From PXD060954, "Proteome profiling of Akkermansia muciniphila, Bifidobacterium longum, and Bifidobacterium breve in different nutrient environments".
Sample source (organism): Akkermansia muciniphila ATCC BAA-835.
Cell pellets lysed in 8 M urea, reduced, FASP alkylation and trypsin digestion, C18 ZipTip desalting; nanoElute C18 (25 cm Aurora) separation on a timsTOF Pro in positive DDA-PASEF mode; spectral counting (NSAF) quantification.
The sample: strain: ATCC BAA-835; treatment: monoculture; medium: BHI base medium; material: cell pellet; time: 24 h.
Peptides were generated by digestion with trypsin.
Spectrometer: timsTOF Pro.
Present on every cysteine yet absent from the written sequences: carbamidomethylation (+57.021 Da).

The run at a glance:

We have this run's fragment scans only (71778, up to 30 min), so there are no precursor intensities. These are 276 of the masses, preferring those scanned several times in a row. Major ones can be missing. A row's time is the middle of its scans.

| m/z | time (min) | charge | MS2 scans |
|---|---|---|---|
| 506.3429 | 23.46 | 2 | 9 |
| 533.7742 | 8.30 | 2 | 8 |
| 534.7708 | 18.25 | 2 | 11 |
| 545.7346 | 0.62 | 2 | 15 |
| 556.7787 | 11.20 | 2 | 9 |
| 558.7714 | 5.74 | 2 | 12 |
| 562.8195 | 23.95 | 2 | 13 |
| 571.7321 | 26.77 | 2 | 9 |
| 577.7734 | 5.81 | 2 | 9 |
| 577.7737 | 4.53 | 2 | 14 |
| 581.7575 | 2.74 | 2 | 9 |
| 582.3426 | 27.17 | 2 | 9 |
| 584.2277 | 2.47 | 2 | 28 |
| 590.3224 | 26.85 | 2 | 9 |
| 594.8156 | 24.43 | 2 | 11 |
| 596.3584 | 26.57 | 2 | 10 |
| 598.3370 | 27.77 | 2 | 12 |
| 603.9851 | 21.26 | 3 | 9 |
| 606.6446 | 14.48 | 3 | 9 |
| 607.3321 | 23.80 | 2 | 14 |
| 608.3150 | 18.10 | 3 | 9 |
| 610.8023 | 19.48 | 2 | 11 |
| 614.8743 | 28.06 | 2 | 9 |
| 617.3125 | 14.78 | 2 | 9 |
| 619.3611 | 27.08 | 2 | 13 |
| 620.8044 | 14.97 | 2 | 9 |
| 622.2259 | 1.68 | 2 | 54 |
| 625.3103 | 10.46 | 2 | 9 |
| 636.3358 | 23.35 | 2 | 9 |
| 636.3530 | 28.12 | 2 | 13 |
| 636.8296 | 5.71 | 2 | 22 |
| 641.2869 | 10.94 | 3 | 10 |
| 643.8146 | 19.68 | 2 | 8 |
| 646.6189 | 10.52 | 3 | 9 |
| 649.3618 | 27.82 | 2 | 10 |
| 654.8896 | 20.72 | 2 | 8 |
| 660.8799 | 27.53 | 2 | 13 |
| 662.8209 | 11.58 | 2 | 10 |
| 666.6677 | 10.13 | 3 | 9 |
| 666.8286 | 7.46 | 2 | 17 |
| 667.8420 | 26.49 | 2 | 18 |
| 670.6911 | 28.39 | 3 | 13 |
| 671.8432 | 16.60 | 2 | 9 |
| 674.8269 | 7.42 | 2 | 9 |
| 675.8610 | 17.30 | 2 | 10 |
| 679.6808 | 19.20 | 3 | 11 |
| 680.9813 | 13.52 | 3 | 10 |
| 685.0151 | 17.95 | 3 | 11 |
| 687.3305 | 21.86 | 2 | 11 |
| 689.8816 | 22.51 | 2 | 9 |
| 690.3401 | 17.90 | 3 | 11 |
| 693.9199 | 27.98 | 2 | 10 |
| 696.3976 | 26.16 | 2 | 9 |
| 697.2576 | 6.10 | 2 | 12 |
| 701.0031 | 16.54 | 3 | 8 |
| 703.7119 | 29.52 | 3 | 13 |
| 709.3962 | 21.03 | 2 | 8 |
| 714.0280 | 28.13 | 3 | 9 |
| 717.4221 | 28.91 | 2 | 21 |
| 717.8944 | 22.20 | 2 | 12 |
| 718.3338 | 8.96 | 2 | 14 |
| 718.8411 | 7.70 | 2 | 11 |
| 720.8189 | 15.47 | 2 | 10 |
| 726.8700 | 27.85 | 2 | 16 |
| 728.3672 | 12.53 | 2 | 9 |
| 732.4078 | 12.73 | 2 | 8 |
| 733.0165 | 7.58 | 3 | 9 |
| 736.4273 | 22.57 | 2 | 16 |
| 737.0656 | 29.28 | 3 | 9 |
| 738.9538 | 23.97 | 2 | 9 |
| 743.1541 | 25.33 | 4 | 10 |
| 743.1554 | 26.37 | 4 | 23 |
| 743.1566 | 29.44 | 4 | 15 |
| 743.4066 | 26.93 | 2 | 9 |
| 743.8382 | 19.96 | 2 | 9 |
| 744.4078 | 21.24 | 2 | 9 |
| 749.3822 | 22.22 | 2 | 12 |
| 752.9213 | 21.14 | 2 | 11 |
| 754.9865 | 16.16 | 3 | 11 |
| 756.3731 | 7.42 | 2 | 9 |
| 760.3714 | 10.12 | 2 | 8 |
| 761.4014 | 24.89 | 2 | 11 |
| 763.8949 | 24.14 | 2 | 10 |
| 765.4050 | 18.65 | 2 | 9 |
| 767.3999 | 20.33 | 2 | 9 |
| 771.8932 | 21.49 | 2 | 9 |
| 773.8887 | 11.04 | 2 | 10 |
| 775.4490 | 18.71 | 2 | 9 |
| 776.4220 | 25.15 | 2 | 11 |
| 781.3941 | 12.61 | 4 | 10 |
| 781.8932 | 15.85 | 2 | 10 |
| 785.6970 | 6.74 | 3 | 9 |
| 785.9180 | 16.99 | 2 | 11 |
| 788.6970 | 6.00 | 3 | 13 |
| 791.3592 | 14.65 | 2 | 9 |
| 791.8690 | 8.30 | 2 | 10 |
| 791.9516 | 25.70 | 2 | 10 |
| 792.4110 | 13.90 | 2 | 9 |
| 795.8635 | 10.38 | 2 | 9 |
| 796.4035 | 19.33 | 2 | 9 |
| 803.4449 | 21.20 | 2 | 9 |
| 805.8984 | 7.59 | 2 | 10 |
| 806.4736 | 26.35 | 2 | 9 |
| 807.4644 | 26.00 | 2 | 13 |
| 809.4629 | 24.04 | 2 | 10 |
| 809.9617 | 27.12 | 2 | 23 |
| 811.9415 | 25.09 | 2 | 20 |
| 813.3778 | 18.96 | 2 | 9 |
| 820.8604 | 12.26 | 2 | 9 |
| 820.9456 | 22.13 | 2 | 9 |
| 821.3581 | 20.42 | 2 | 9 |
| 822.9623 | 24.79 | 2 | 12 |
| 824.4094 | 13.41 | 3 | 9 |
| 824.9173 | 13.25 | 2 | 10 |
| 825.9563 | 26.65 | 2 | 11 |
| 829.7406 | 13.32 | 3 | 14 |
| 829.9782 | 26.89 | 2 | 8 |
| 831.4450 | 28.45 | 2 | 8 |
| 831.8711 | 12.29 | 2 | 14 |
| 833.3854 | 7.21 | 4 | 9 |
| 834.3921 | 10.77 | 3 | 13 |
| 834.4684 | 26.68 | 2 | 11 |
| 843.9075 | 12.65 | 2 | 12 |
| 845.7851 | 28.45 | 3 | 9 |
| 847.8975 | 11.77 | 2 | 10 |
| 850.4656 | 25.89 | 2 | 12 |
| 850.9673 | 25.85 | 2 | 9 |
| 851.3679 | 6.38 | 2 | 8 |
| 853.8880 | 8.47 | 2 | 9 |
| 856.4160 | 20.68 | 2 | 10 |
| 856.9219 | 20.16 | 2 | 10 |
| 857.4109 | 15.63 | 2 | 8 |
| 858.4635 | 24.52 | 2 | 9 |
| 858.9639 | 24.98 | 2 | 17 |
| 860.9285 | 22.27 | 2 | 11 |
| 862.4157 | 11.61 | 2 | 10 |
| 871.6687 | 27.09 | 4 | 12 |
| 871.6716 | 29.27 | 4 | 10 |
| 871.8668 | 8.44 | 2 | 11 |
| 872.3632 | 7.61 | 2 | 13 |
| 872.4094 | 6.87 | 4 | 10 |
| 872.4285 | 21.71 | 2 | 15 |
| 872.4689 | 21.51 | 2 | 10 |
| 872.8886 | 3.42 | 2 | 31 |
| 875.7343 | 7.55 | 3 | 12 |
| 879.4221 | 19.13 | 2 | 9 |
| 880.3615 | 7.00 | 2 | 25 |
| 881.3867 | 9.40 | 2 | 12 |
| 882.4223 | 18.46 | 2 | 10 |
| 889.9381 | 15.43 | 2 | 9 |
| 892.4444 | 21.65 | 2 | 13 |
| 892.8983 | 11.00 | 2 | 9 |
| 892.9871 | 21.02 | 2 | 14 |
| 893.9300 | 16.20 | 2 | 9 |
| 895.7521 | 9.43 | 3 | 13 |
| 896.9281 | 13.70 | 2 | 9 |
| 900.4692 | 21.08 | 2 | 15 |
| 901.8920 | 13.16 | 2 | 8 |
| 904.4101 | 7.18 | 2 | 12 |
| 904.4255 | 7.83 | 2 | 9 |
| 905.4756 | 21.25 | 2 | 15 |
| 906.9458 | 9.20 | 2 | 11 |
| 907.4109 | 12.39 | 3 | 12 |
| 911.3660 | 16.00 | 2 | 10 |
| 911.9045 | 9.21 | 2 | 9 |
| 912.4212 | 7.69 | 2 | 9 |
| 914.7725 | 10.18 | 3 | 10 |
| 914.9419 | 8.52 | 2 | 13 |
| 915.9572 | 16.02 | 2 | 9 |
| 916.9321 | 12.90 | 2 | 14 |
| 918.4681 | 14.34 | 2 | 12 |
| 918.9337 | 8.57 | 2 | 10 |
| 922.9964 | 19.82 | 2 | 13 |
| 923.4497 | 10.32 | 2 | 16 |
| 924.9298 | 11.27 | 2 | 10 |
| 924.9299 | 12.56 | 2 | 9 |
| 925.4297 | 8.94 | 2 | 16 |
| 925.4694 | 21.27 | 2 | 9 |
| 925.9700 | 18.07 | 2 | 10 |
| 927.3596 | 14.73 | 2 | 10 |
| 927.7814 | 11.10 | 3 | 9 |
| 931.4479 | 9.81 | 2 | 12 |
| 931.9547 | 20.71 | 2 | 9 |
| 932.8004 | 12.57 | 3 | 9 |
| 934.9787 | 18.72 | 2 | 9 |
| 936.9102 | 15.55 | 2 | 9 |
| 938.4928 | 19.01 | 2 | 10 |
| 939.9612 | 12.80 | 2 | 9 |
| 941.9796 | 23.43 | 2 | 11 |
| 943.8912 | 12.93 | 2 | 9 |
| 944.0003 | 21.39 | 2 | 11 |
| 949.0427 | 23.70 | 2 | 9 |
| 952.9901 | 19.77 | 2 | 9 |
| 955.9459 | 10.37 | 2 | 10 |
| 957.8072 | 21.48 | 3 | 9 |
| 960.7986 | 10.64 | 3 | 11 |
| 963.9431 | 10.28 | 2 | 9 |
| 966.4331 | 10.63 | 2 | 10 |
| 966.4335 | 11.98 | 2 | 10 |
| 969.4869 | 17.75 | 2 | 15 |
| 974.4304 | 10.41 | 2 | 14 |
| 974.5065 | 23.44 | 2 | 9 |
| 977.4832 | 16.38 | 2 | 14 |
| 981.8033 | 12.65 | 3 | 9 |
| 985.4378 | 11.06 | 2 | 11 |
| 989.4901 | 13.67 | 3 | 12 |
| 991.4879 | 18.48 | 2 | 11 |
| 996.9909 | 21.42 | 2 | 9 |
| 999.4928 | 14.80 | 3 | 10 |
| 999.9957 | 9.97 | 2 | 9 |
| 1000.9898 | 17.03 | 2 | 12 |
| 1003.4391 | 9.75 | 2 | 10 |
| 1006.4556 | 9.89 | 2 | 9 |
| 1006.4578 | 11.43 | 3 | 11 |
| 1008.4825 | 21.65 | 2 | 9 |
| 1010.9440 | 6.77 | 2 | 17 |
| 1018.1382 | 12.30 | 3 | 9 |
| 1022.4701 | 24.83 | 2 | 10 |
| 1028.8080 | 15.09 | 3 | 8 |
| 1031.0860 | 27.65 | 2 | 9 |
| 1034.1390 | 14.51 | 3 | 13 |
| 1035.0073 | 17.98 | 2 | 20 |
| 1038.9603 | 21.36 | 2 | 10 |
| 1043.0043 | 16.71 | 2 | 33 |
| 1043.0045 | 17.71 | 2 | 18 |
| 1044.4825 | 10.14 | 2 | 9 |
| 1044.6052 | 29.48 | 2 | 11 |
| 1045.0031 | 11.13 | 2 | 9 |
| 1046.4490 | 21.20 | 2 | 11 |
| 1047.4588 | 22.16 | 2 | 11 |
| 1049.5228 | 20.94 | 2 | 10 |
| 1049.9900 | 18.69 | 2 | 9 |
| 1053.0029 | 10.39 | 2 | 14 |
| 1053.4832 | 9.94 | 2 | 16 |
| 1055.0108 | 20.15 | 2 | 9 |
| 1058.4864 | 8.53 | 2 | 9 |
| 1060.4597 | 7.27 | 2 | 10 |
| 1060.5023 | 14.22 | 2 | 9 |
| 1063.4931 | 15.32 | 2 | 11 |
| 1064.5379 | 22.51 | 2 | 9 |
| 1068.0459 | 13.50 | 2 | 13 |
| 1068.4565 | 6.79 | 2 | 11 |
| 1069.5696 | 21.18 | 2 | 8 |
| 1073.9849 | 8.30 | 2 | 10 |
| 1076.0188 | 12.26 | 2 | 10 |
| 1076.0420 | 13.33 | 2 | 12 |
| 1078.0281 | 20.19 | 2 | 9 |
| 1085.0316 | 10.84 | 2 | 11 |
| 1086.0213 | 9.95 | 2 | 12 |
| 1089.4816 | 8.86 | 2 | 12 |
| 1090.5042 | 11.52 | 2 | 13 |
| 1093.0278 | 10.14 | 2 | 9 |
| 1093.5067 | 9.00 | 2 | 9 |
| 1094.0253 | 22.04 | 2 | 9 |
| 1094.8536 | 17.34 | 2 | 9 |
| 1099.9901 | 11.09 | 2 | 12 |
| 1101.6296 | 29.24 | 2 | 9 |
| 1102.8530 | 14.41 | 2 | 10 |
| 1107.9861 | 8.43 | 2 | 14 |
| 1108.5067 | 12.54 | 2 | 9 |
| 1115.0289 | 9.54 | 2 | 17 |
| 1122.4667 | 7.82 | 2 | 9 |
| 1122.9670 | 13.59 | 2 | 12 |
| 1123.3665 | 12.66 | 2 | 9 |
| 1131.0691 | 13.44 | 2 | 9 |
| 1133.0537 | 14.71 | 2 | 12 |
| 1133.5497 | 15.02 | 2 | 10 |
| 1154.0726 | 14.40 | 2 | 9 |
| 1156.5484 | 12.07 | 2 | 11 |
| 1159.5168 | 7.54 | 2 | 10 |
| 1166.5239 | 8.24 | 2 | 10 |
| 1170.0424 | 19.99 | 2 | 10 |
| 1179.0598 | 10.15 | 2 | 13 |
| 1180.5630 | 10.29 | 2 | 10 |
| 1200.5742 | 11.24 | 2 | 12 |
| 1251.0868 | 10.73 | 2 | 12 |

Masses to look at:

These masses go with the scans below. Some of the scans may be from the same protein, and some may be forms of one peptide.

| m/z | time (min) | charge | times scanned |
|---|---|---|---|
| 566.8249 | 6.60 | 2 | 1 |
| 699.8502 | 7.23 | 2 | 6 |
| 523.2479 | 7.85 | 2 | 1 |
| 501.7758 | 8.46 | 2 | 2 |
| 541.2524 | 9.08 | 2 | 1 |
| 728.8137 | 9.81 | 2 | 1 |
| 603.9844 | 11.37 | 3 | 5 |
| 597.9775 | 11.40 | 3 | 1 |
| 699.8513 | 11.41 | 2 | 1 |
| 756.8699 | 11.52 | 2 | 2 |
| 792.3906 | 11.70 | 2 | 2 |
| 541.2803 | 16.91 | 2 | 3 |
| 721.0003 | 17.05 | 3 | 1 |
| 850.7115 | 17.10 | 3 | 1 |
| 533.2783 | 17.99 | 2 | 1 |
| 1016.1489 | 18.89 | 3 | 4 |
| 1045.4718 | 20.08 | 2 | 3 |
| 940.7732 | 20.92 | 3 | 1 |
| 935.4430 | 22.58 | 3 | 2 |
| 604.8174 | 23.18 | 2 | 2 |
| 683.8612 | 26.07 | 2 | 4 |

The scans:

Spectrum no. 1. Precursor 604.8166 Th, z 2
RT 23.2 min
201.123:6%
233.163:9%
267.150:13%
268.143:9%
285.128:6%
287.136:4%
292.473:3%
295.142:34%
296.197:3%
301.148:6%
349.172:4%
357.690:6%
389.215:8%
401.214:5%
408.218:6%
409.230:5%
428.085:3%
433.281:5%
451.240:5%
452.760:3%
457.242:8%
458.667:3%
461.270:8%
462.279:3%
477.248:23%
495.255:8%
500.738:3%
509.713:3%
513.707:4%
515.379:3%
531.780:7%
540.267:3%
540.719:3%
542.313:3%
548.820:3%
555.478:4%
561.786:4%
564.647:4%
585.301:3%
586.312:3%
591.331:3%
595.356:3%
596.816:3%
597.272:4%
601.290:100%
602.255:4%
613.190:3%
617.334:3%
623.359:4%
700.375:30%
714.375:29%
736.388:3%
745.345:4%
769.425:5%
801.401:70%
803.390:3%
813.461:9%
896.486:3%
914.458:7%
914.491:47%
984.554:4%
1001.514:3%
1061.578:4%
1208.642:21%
Best match: FFLSLPDVDR (99%)
Identified fragments: 389.22 (y(3)) | 601.29 (y(5)) | 301.15 (y(5)²⁺) | 714.38 (y(6)) | 357.69 (y(6)²⁺) | 801.40 (y(7)) | 401.21 (y(7)²⁺) | 914.49 (y(8)) | 295.14 (b(2)) | 408.22 (b(3)) | 495.26 (b(4)) | 349.17 (y(6)-NH3²⁺) | 896.49 (y(8)-H2O) | 477.25 (b(4)-H2O) | 267.15 (a(2)) | 201.12 (internal-LS) | 461.27 (internal-FLSL)

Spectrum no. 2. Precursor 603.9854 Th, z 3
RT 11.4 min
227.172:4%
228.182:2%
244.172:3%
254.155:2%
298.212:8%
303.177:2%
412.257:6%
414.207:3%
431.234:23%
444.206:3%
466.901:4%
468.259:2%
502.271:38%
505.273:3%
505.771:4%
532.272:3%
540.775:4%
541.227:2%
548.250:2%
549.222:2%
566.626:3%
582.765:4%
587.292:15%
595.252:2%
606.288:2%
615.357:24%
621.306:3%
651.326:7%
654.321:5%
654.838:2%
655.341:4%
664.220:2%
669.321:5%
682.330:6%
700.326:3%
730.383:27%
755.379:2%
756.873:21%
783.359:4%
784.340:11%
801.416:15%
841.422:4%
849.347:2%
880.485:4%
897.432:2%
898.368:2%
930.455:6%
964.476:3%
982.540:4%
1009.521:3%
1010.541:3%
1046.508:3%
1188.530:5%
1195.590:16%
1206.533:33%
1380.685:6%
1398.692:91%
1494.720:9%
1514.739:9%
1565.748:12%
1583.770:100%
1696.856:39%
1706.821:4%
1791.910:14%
Best match: ILANPQKDEADIAQQR (99%)
Identified fragments: 303.18 (y(2)) | 431.23 (y(3)) | 502.27 (y(4)) | 615.36 (y(5)) | 730.38 (y(6)) | 801.42 (y(7)) | 930.46 (y(8)) | 587.29 (y(10)²⁺) | 651.33 (y(11)²⁺) | 1398.69 (y(12)) | 756.87 (y(13)²⁺) | 1583.77 (y(14)) | 1696.86 (y(15)) | 227.17 (b(2)) | 298.21 (b(3)) | 412.26 (b(4)) | 880.49 (b(8)) | 1009.52 (b(9)) | 505.27 (b(9)²⁺) | 1195.59 (b(11)) | 654.84 (b(12)²⁺) | 414.21 (y(3)-NH3) | 1380.69 (y(12)-H2O) | 1494.72 (y(13)-H2O) | 1565.75 (y(14)-H2O) | 532.27 (b(10)-NH3²⁺) | 444.21 (internal-KDEA) | 669.32 (internal-PQKDEA)

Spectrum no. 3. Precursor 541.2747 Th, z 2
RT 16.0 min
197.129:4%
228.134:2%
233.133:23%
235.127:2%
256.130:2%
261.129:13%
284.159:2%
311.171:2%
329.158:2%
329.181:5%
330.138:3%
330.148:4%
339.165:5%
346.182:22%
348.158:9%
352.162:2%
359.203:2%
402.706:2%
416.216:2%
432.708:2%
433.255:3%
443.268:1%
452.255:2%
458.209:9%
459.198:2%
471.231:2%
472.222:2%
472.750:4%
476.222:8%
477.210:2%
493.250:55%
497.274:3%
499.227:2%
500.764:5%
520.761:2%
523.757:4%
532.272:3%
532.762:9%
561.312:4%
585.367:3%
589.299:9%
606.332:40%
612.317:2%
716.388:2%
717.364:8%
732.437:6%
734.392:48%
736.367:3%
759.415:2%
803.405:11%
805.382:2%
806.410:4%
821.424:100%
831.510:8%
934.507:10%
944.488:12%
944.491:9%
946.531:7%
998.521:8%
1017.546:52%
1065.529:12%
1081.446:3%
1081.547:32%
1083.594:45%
Best match: M[Oxidation]LSQLFGNR (99%)
Identified fragments: 346.18 (y(3)) | 493.25 (y(4)) | 606.33 (y(5)) | 734.39 (y(6)) | 821.42 (y(7)) | 934.51 (y(8)) | 261.13 (b(2)) | 348.16 (b(3)) | 589.30 (b(5)) | 736.37 (b(6)) | 329.16 (y(3)-NH3) | 717.36 (y(6)-NH3) | 402.71 (y(7)-NH3²⁺) | 197.13 (b(2)-CH4SO) | 284.16 (b(3)-CH4SO) | 330.15 (b(3)-H2O) | 458.21 (b(4)-H2O) | 233.13 (a(2)) | 532.27 (parent-H2O²⁺) | 532.76 (parent-NH3²⁺) | 1081.55 (parent) | 311.17 (internal-LSQ-H2O) | 329.18 (internal-LSQ)

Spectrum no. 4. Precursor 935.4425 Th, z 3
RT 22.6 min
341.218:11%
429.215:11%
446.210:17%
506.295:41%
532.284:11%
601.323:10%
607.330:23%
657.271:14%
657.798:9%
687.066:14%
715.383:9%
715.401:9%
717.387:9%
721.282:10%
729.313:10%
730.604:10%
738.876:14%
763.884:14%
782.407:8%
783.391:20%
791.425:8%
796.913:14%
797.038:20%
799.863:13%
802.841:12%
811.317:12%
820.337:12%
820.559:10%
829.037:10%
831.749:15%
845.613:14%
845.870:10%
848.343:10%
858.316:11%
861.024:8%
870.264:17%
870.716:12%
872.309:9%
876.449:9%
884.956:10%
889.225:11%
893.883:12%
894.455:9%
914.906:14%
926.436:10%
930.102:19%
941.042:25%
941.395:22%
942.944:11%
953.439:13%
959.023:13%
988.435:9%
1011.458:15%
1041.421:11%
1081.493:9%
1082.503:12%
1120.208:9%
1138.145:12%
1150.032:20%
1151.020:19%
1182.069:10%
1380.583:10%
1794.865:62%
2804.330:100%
Best match: SMQVLRPLFEFSGACAGCGETPYVK (90%)
Identified fragments: 506.30 (y(4)) | 953.44 (y(8)) | 1081.49 (y(10)) | 446.21 (b(4)) | 715.38 (b(6)) | 601.32 (b(10)²⁺) | 782.41 (b(14)²⁺) | 1794.87 (b(16)) | 926.44 (b(17)²⁺) | 1150.03 (b(21)²⁺) | 988.44 (y(18)-NH3²⁺) | 2804.33 (parent) | 341.22 (internal-QVL)

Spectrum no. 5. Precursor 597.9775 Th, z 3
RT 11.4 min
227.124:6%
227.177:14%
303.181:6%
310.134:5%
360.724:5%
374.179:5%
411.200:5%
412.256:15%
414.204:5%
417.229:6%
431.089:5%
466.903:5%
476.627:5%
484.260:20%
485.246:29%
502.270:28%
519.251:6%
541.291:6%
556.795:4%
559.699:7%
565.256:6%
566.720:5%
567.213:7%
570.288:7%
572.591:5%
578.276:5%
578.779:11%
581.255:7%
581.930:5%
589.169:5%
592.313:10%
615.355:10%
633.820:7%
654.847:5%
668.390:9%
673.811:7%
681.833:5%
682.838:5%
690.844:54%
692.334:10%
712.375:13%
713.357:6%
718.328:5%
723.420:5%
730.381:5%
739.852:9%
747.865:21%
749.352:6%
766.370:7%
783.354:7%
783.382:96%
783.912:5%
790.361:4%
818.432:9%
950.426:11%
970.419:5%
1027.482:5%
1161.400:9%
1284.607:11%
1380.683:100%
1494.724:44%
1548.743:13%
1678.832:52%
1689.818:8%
Best match: ILANPQKD[Dehydrated]EADIAQQR (45%) or ILANPQKDE[Dehydrated]ADIAQQR (25%) or ILANPQKDEAD[Dehydrated]IAQQR (15%)
The fragments leave the site open.
Identified fragments, taking the likeliest candidate: 303.18 (y(2)) | 502.27 (y(4)) | 615.36 (y(5)) | 730.38 (y(6)) | 1027.48 (y(9)) | 1380.68 (y(12)) | 690.84 (y(12)²⁺) | 1494.72 (y(13)) | 747.87 (y(13)²⁺) | 783.38 (y(14)²⁺) | 1678.83 (y(15)) | 227.18 (b(2)) | 412.26 (b(4)) | 414.20 (y(3)-NH3) | 484.26 (y(4)-H2O) | 485.25 (y(4)-NH3) | 712.38 (y(6)-H2O) | 713.36 (y(6)-NH3) | 681.83 (y(12)-H2O²⁺) | 1548.74 (y(14)-NH3) | 592.31 (parent-NH3³⁺) | 411.20 (internal-ANPQ)

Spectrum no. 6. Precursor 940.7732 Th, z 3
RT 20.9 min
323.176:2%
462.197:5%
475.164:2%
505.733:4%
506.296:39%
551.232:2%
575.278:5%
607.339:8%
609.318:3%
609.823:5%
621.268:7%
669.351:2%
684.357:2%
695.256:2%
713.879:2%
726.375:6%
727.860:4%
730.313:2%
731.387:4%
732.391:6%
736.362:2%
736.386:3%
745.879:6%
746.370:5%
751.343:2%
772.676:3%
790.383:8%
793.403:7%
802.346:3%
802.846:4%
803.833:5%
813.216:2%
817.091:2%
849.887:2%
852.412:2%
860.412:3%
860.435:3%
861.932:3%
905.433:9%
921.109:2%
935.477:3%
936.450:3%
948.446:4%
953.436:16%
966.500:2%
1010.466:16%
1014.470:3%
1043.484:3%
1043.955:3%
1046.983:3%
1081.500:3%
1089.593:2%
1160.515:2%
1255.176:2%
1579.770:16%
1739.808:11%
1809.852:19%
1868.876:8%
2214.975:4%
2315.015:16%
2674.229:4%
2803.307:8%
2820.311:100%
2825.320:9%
Against scan 4, this peptide measures about 15.99 Da heavier. Recurring here: that scan's y(4), y(8) and y(10). Moved by the same mass, divided by the ion's charge: scan 4's b(4) to 462.20, b(6) to 731.39, b(10)²⁺ to 609.32.
Best match: SM[Oxidation]QVLRPLFEFSGACAGCGETPYVK (99%)
Identified fragments: 506.30 (y(4)) | 607.34 (y(5)) | 736.39 (y(6)) | 793.40 (y(7)) | 953.44 (y(8)) | 1010.47 (y(9)) | 505.73 (y(9)²⁺) | 1081.50 (y(10)) | 621.27 (y(11)²⁺) | 802.35 (y(15)²⁺) | 462.20 (b(4)) | 575.28 (b(5)) | 731.39 (b(6)) | 609.32 (b(10)²⁺) | 726.38 (b(12)²⁺) | 1579.77 (b(14)) | 1739.81 (b(15)) | 1014.47 (b(18)²⁺) | 2315.02 (b(21)) | 2674.23 (b(24)) | 745.88 (b(13)-H2O²⁺) | 746.37 (b(13)-NH3²⁺) | 2820.31 (parent) | 802.85 (y(15)²⁺+i)

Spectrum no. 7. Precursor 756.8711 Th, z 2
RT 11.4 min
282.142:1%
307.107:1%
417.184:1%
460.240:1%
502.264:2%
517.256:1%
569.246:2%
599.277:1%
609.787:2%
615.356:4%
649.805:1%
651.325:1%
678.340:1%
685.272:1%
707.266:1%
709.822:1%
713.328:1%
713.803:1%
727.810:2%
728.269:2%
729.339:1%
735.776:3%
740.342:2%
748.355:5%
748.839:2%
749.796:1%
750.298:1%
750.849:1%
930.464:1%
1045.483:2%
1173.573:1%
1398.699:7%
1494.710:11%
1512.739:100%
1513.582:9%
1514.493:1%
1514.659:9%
Relative to scan 2, the neutral mass is about 297.21 Da lighter. Shared peaks include that scan's y(4), y(5), y(8), y(11)²⁺ and y(12).
Best match: NPQKDEADIAQQR (90%)
Identified fragments: 502.26 (y(4)) | 615.36 (y(5)) | 930.46 (y(8)) | 1045.48 (y(9)) | 1173.57 (y(10)) | 651.33 (y(11)²⁺) | 1398.70 (y(12)) | 748.36 (parent-NH3²⁺) | 1512.74 (parent)

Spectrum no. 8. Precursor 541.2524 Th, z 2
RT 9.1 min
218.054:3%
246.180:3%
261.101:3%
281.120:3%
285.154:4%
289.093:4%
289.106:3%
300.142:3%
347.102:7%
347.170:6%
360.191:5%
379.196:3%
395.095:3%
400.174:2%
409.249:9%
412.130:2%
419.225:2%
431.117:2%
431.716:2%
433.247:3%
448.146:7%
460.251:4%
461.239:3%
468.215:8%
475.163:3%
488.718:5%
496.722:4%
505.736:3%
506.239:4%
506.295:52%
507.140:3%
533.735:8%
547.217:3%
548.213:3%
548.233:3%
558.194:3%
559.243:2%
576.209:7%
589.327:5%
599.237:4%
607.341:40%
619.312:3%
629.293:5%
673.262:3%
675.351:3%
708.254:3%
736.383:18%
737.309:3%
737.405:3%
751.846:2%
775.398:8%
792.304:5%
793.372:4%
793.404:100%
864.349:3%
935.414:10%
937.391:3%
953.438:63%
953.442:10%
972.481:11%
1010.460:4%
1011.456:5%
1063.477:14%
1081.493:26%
Relative to scan 6, this peptide measures about 1738.81 Da lighter. Recurring here: that scan's y(4), y(5), y(6), y(7), y(8), y(9) and y(9)²⁺. Shifted by that mass: that scan's b(21) to 576.21 (b(6) here).
Best match: AGCGETPYVK (99%)
Identified fragments: 246.18 (y(2)) | 409.25 (y(3)) | 506.30 (y(4)) | 607.34 (y(5)) | 736.38 (y(6)) | 793.40 (y(7)) | 953.44 (y(8)) | 1010.46 (y(9)) | 505.74 (y(9)²⁺) | 289.09 (b(3)) | 475.16 (b(5)) | 576.21 (b(6)) | 673.26 (b(7)) | 589.33 (y(5)-H2O) | 360.19 (y(6)-NH3²⁺) | 775.40 (y(7)-H2O) | 935.41 (y(8)-H2O) | 468.22 (y(8)-H2O²⁺) | 496.72 (y(9)-H2O²⁺) | 558.19 (b(6)-H2O) | 261.10 (a(3)) | 548.21 (a(6)) | 1081.49 (parent) | 347.10 (internal-CGE) | 448.15 (internal-CGET) | 461.24 (internal-TPYV)

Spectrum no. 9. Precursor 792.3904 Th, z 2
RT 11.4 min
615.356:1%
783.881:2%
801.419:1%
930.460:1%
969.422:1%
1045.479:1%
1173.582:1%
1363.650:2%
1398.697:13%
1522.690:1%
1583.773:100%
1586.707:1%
Compared with scan 7, the neutral mass is about 71.04 Da heavier. The peaks in common include that scan's y(5), y(8), y(9), y(10) and y(12).
Best match: ANPQKDEADIAQQR (90%)
Identified fragments: 615.36 (y(5)) | 801.42 (y(7)) | 930.46 (y(8)) | 1045.48 (y(9)) | 1173.58 (y(10)) | 1398.70 (y(12)) | 969.42 (b(9)) | 783.88 (parent-NH3²⁺) | 1583.77 (parent)

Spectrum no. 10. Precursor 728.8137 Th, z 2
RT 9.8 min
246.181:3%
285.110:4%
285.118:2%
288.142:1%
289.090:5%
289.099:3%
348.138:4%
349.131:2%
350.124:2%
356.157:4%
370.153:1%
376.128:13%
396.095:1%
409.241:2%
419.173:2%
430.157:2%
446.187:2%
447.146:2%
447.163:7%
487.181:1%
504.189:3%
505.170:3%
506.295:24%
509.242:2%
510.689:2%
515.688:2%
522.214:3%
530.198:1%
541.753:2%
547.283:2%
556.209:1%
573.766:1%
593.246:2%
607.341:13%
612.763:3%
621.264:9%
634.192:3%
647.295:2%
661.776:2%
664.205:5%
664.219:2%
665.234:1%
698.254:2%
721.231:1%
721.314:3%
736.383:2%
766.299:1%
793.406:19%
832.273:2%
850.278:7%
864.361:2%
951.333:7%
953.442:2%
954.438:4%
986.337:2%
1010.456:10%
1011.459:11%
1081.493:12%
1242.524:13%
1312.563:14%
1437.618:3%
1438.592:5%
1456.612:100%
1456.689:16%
Compared with scan 8, this peptide measures about 375.12 Da heavier. Recurring here: that scan's y(2), y(3), y(4), y(5), y(6), y(7), y(8) and y(9). Shifted by that mass: that scan's b(3) to 664.22 (b(7) here), b(5) to 850.28 (b(9) here), b(6) to 951.33 (b(10) here).
Best match: SGACAGCGETPYVK (99%)
Identified fragments: 246.18 (y(2)) | 409.24 (y(3)) | 506.30 (y(4)) | 607.34 (y(5)) | 736.38 (y(6)) | 793.41 (y(7)) | 953.44 (y(8)) | 1010.46 (y(9)) | 1081.49 (y(10)) | 621.26 (y(11)²⁺) | 1312.56 (y(12)) | 376.13 (b(4)) | 447.16 (b(5)) | 504.19 (b(6)) | 664.22 (b(7)) | 721.23 (b(8)) | 850.28 (b(9)) | 951.33 (b(10)) | 832.27 (b(9)-H2O) | 1456.61 (parent) | 1011.46 (y(9)+i)

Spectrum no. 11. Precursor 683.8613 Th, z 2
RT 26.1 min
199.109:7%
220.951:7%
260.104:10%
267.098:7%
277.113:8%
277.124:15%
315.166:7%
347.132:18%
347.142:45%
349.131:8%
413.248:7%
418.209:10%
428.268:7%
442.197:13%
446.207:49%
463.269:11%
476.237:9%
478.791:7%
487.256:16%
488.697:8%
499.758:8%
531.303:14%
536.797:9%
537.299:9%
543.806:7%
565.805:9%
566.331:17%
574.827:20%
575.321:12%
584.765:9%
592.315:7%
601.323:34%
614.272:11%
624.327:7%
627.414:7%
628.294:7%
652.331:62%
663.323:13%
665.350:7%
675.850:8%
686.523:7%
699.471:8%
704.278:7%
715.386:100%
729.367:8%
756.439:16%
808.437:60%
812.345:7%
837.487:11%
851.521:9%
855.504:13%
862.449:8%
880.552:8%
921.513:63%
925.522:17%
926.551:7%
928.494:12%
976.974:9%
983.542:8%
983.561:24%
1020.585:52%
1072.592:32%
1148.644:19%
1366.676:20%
Relative to scan 4, this peptide measures about 1437.60 Da lighter. Shared peaks include that scan's b(4), b(6) and b(10)²⁺.
Best match: SMQVLRPLFEF (99%)
Identified fragments: 442.20 (y(3)) | 652.33 (y(5)) | 808.44 (y(6)) | 921.51 (y(7)) | 1020.59 (y(8)) | 1148.64 (y(9)) | 574.83 (y(9)²⁺) | 347.14 (b(3)) | 446.21 (b(4)) | 715.39 (b(6)) | 925.52 (b(8)) | 463.27 (b(8)²⁺) | 1072.59 (b(9)) | 536.80 (b(9)²⁺) | 601.32 (b(10)²⁺) | 277.12 (y(2)-H2O) | 592.32 (b(10)-H2O²⁺) | 418.21 (a(4)) | 260.10 (internal-MQ) | 487.26 (internal-PLFE) | 537.30 (b(9)²⁺+i)

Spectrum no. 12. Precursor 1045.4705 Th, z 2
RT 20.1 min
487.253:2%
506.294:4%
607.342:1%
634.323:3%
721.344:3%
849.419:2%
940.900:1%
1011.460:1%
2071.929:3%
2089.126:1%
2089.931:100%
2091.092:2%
Best match: PLFEFSGACAGCGETPYVK (90%)
Identified fragments: 506.29 (y(4)) | 607.34 (y(5)) | 487.25 (b(4)) | 634.32 (b(5)) | 721.34 (b(6)) | 849.42 (b(8)) | 2089.93 (parent)

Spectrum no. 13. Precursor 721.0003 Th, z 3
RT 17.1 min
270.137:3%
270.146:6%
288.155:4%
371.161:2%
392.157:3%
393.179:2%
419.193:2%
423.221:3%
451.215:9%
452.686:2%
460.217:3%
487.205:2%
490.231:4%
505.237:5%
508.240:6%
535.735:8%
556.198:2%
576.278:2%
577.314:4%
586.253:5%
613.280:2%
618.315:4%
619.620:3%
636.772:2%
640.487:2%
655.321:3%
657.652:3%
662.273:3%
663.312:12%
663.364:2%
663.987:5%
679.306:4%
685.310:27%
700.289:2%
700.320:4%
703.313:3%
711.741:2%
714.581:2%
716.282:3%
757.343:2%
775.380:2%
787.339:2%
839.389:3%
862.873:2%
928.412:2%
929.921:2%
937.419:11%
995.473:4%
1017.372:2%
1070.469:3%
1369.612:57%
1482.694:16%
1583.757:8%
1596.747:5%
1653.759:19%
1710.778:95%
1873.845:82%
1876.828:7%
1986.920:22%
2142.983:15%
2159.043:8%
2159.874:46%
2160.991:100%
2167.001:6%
Best match: SSIYGGNLPTTPWSHDSEGR (99%)
Identified fragments: 700.29 (y(6)) | 787.34 (y(7)) | 487.21 (y(8)²⁺) | 1070.47 (y(9)) | 535.74 (y(9)²⁺) | 586.25 (y(10)²⁺) | 636.77 (y(11)²⁺) | 1369.61 (y(12)) | 685.31 (y(12)²⁺) | 1482.69 (y(13)) | 1596.75 (y(14)) | 1653.76 (y(15)) | 1710.78 (y(16)) | 1873.85 (y(17)) | 937.42 (y(17)²⁺) | 288.16 (b(3)) | 451.22 (b(4)) | 508.24 (b(5)) | 679.31 (b(7)) | 1986.92 (b(19)) | 928.41 (y(17)-H2O²⁺) | 270.15 (b(3)-H2O) | 490.23 (b(5)-H2O) | 662.27 (b(7)-NH3) | 423.22 (a(4)) | 2160.99 (parent) | 392.16 (internal-YGGN)

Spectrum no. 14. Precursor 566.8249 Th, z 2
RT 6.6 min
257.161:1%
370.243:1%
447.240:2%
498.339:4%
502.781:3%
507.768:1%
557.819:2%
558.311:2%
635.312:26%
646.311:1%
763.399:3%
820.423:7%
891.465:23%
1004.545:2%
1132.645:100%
Best match: KIAGKPEYAR (99%)
Identified fragments: 635.31 (y(5)) | 763.40 (y(6)) | 820.42 (y(7)) | 891.47 (y(8)) | 1004.55 (y(9)) | 502.78 (y(9)²⁺) | 370.24 (b(4)) | 498.34 (b(5)) | 557.82 (parent-H2O²⁺) | 558.31 (parent-NH3²⁺) | 1132.65 (parent) | 257.16 (internal-AGK)

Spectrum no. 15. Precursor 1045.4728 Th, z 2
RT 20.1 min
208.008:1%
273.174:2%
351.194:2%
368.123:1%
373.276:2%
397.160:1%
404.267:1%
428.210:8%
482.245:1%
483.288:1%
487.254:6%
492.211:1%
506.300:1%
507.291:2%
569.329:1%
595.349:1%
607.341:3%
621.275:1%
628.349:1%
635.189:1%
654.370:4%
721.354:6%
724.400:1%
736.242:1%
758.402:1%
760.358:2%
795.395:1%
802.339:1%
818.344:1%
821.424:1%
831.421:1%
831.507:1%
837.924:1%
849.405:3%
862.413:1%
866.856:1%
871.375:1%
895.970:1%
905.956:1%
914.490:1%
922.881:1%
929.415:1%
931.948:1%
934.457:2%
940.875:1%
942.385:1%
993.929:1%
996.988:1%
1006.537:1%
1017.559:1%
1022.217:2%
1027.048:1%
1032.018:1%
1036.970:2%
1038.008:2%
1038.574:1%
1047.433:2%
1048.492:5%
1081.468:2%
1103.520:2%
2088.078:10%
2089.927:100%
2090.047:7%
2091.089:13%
Same precursor as scan 12 and at about the same time. The peaks in common include scan 12's b(4), b(6), b(8), y(4) and y(5).
Best match: PLFEFSGACAGCGETPYVK (75%) or something else (25%)
Identified fragments: 506.30 (y(4)) | 607.34 (y(5)) | 621.28 (y(11)²⁺) | 802.34 (y(15)²⁺) | 866.86 (y(16)²⁺) | 487.25 (b(4)) | 721.35 (b(6)) | 849.41 (b(8)) | 760.36 (b(7)-H2O) | 1036.97 (parent-NH3²⁺) | 2089.93 (parent)

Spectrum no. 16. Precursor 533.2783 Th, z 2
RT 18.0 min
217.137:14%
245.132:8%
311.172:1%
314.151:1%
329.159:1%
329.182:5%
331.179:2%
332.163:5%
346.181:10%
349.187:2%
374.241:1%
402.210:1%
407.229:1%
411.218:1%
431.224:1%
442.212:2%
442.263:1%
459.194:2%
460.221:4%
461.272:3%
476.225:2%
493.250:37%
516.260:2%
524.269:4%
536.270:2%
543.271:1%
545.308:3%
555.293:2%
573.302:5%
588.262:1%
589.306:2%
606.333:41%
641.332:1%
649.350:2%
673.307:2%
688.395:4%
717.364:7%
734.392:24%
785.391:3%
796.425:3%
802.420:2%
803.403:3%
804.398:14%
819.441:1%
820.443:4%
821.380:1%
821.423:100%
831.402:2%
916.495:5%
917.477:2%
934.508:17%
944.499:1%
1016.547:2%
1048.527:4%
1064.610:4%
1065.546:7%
Relative to scan 3, the neutral mass is about 15.99 Da lighter. The peaks in common include that scan's y(3), y(4), y(5), y(6), y(7) and y(8). Shifted by that mass: that scan's b(2) to 245.13, b(3) to 332.16, b(5) to 573.30.
Best match: MLSQLFGNR (99%)
Identified fragments: 346.18 (y(3)) | 493.25 (y(4)) | 606.33 (y(5)) | 734.39 (y(6)) | 821.42 (y(7)) | 411.22 (y(7)²⁺) | 934.51 (y(8)) | 245.13 (b(2)) | 332.16 (b(3)) | 460.22 (b(4)) | 573.30 (b(5)) | 329.16 (y(3)-NH3) | 476.23 (y(4)-NH3) | 589.31 (y(5)-NH3) | 717.36 (y(6)-NH3) | 804.40 (y(7)-NH3) | 402.21 (y(7)-H2O²⁺) | 916.50 (y(8)-H2O) | 917.48 (y(8)-NH3) | 314.15 (b(3)-H2O) | 442.21 (b(4)-H2O) | 555.29 (b(5)-H2O) | 217.14 (a(2)) | 545.31 (a(5)) | 524.27 (parent-H2O²⁺) | 1065.55 (parent) | 311.17 (internal-LSQ-H2O) | 329.18 (internal-LSQ) | 442.26 (internal-LSQL)
Further peaks fit a co-eluting peptide: MLMNLSINK (2+, m/z 532.28): 374.24 (y(3)) | 461.27 (y(4)) | 688.40 (y(6)) | 819.44 (y(7))

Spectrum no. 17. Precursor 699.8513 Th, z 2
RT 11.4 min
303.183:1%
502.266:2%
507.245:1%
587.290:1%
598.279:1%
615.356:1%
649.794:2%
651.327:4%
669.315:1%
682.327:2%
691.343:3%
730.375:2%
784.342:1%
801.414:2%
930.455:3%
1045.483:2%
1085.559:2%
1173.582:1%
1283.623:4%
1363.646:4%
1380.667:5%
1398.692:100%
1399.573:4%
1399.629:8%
Against scan 7, the neutral mass is about 114.04 Da lighter. Shared peaks include scan 7's y(4), y(5), y(8), y(9), y(10) and y(11)²⁺.
Best match: PQKDEADIAQQR (99%)
Identified fragments: 502.27 (y(4)) | 615.36 (y(5)) | 730.38 (y(6)) | 801.41 (y(7)) | 930.46 (y(8)) | 1045.48 (y(9)) | 1173.58 (y(10)) | 587.29 (y(10)²⁺) | 651.33 (y(11)²⁺) | 598.28 (b(5)) | 669.32 (b(6)) | 784.34 (b(7)) | 1283.62 (y(11)-H2O) | 691.34 (parent-NH3²⁺) | 1398.69 (parent)

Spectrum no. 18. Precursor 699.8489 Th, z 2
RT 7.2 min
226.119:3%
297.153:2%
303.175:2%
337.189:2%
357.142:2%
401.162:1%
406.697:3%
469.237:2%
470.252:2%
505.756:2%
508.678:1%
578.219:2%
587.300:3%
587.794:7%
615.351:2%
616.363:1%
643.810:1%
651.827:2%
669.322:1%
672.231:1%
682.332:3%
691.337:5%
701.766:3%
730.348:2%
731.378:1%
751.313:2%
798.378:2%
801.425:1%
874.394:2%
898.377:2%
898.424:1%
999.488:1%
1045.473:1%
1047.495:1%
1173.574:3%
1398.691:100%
Same precursor as scan 17, but 4 min earlier. Recurring here: scan 17's b(6), y(5), y(7), y(9), y(10) and y(10)²⁺.
Best match: PQKDEADIAQQR (90%)
Identified fragments: 303.18 (y(2)) | 615.35 (y(5)) | 801.43 (y(7)) | 1045.47 (y(9)) | 1173.57 (y(10)) | 587.30 (y(10)²⁺) | 226.12 (b(2)) | 469.24 (b(4)) | 669.32 (b(6)) | 337.19 (b(3)-NH3) | 691.34 (parent-NH3²⁺) | 1398.69 (parent)

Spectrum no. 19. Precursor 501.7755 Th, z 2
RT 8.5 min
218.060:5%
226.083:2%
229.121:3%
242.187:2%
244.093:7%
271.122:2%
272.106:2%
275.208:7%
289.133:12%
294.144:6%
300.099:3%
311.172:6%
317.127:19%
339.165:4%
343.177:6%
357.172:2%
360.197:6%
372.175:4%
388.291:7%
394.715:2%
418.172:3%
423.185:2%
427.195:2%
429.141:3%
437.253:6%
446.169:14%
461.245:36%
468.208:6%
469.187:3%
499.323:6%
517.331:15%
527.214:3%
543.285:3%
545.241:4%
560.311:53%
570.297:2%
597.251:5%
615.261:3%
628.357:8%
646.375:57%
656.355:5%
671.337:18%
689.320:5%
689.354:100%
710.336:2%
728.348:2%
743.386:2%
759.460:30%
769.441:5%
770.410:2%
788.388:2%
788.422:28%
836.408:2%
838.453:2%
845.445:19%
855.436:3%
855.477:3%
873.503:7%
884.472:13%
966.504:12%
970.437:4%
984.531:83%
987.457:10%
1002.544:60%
Best match: ENIEELKK (99%)
Identified fragments: 275.21 (y(2)) | 388.29 (y(3)) | 517.33 (y(4)) | 646.38 (y(5)) | 759.46 (y(6)) | 873.50 (y(7)) | 437.25 (y(7)²⁺) | 244.09 (b(2)) | 357.17 (b(3)) | 615.26 (b(5)) | 728.35 (b(6)) | 499.32 (y(4)-H2O) | 628.36 (y(5)-H2O) | 855.48 (y(7)-H2O) | 226.08 (b(2)-H2O) | 339.17 (b(3)-H2O) | 468.21 (b(4)-H2O) | 469.19 (b(4)-NH3) | 597.25 (b(5)-H2O) | 710.34 (b(6)-H2O) | 1002.54 (parent) | 372.18 (internal-IEE)

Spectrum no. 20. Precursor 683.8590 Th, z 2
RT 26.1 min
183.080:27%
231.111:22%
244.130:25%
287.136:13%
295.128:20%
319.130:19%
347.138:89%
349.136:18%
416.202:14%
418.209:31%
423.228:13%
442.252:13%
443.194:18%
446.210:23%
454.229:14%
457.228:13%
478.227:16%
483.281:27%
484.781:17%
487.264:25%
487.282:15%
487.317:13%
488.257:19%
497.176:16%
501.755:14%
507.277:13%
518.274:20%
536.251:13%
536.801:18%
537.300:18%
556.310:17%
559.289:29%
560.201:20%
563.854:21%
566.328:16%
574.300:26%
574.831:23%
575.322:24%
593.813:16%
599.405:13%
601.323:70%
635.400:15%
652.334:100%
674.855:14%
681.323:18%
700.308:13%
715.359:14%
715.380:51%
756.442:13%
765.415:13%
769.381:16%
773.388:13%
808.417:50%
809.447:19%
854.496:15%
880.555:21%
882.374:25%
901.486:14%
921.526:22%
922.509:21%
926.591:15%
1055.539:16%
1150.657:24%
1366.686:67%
Same precursor as scan 11 and at about the same time. Shared peaks include that scan's b(3), b(4), b(6), b(9)²⁺, b(10)²⁺, y(5), y(7) and y(9)²⁺.
Best match: SMQVLRPLFEF (90%)
Identified fragments: 295.13 (y(2)) | 652.33 (y(5)) | 921.53 (y(7)) | 574.83 (y(9)²⁺) | 347.14 (b(3)) | 446.21 (b(4)) | 559.29 (b(5)) | 715.38 (b(6)) | 536.80 (b(9)²⁺) | 601.32 (b(10)²⁺) | 418.21 (a(4)) | 674.86 (parent-H2O²⁺) | 537.30 (b(9)²⁺+i)

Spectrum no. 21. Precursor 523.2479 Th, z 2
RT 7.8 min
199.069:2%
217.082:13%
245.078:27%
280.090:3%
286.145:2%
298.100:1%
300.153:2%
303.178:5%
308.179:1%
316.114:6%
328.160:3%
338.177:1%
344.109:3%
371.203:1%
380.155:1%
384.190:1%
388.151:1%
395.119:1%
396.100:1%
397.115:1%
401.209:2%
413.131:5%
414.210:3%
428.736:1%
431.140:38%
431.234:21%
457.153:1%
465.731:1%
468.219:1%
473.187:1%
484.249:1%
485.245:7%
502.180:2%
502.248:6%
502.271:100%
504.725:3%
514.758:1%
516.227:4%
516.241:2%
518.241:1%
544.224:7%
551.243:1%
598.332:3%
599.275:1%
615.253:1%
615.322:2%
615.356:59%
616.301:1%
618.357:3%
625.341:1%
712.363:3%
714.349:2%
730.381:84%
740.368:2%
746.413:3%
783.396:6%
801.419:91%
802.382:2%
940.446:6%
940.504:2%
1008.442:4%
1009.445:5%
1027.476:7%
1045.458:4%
Compared with scan 18, the neutral mass is about 353.20 Da lighter. The peaks in common include scan 18's y(2), y(5) and y(7). Moved by the same mass: that scan's b(6) to 316.11 (b(3) here).
Best match: DEADIAQQR (99%)
Identified fragments: 303.18 (y(2)) | 431.23 (y(3)) | 502.27 (y(4)) | 615.36 (y(5)) | 308.18 (y(5)²⁺) | 730.38 (y(6)) | 801.42 (y(7)) | 401.21 (y(7)²⁺) | 465.73 (y(8)²⁺) | 245.08 (b(2)) | 316.11 (b(3)) | 431.14 (b(4)) | 544.22 (b(5)) | 615.25 (b(6)) | 414.21 (y(3)-NH3) | 485.25 (y(4)-NH3) | 598.33 (y(5)-NH3) | 712.36 (y(6)-H2O) | 783.40 (y(7)-H2O) | 298.10 (b(3)-H2O) | 413.13 (b(4)-H2O) | 217.08 (a(2)) | 516.23 (a(5)) | 300.15 (internal-ADI) | 328.16 (internal-AQQ)

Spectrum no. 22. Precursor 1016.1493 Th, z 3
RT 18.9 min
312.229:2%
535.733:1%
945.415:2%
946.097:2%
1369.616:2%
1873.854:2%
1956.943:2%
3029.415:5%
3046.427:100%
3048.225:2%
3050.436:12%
Against scan 13, the neutral mass is about 885.45 Da heavier. Recurring here: that scan's y(9)²⁺, y(12) and y(17).
Best match: LVVANATGCSSIYGGNLPTTPWSHDSEGR (60%) or something else (40%)
Identified fragments: 535.73 (y(9)²⁺) | 1369.62 (y(12)) | 1873.85 (y(17)) | 312.23 (b(3)) | 3046.43 (parent)

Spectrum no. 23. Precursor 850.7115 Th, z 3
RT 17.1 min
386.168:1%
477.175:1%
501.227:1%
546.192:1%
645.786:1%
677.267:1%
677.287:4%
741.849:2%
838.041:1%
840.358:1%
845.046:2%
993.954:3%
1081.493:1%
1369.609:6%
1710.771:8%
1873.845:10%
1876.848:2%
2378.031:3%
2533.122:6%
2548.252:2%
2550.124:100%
Against scan 13, the neutral mass is about 389.13 Da heavier. Shared peaks include scan 13's y(12), y(16) and y(17). Shifted by that mass: that scan's b(3) to 677.29 (b(7) here), b(4) to 840.36 (b(8) here).
Best match: ATGCSSIYGGNLPTTPWSHDSEGR (90%)
Identified fragments: 1369.61 (y(12)) | 741.85 (y(13)²⁺) | 1710.77 (y(16)) | 1873.85 (y(17)) | 993.95 (y(18)²⁺) | 2378.03 (y(22)) | 477.18 (b(5)) | 677.29 (b(7)) | 840.36 (b(8)) | 546.19 (b(6)-H2O) | 845.05 (parent-NH3³⁺) | 2550.12 (parent)

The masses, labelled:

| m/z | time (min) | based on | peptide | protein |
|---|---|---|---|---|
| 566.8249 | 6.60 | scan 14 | KIAGKPEYAR | Pyruvate flavodoxin/ferredoxin oxidoreductase domain protein (B2UQ98) |
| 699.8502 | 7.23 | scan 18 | PQKDEADIAQQR | Pyruvate flavodoxin/ferredoxin oxidoreductase domain protein (B2UQ98) |
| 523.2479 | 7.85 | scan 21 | DEADIAQQR | Pyruvate flavodoxin/ferredoxin oxidoreductase domain protein (B2UQ98) |
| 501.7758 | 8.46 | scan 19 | ENIEELKK | Pyruvate flavodoxin/ferredoxin oxidoreductase domain protein (B2UQ98) |
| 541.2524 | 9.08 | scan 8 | AGCGETPYVK | Pyruvate flavodoxin/ferredoxin oxidoreductase domain protein (B2UQ98) |
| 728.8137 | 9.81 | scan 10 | SGACAGCGETPYVK | Pyruvate flavodoxin/ferredoxin oxidoreductase domain protein (B2UQ98) |
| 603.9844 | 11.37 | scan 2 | ILANPQKDEADIAQQR | Pyruvate flavodoxin/ferredoxin oxidoreductase domain protein (B2UQ98) |
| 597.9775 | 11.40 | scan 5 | ILANPQKD[Dehydrated]EADIAQQR (site uncertain) | Pyruvate flavodoxin/ferredoxin oxidoreductase domain protein (B2UQ98) |
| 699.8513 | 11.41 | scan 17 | PQKDEADIAQQR | Pyruvate flavodoxin/ferredoxin oxidoreductase domain protein (B2UQ98) |
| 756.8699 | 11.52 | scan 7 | NPQKDEADIAQQR | Pyruvate flavodoxin/ferredoxin oxidoreductase domain protein (B2UQ98) |
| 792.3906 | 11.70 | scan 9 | ANPQKDEADIAQQR | Pyruvate flavodoxin/ferredoxin oxidoreductase domain protein (B2UQ98) |
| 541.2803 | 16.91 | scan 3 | M[Oxidation]LSQLFGNR | Pyruvate flavodoxin/ferredoxin oxidoreductase domain protein (B2UQ98) |
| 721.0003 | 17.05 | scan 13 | SSIYGGNLPTTPWSHDSEGR | Pyruvate flavodoxin/ferredoxin oxidoreductase domain protein (B2UQ98) |
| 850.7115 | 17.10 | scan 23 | ATGCSSIYGGNLPTTPWSHDSEGR | Pyruvate flavodoxin/ferredoxin oxidoreductase domain protein (B2UQ98) |
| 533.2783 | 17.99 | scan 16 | MLSQLFGNR | Pyruvate flavodoxin/ferredoxin oxidoreductase domain protein (B2UQ98) |
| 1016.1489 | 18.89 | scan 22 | LVVANATGCSSIYGGNLPTTPWSHDSEGR (uncertain) | Pyruvate flavodoxin/ferredoxin oxidoreductase domain protein (B2UQ98), if the peptide is right |
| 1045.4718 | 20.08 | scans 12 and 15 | PLFEFSGACAGCGETPYVK | Pyruvate flavodoxin/ferredoxin oxidoreductase domain protein (B2UQ98) |
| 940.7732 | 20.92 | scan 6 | SM[Oxidation]QVLRPLFEFSGACAGCGETPYVK | Pyruvate flavodoxin/ferredoxin oxidoreductase domain protein (B2UQ98) |
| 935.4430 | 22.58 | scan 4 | SMQVLRPLFEFSGACAGCGETPYVK | Pyruvate flavodoxin/ferredoxin oxidoreductase domain protein (B2UQ98) |
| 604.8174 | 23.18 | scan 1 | FFLSLPDVDR | Pyruvate flavodoxin/ferredoxin oxidoreductase domain protein (B2UQ98) |
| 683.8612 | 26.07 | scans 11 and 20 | SMQVLRPLFEF | Pyruvate flavodoxin/ferredoxin oxidoreductase domain protein (B2UQ98) |

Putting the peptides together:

- Scans 1, 2, 3, 4, 5, 6, 7, 8, 9, 10, 11, 12, 13, 14, 16, 17, 18, 19, 20, 21 and 23: 16 peptides of Pyruvate flavodoxin/ferredoxin oxidoreductase domain protein (Amuc_0799, B2UQ98). These scans cover residues 799-808, 818-851, 857-880 and 929-962 of its 1192 residues. Scans 15 and 22 may belong here too.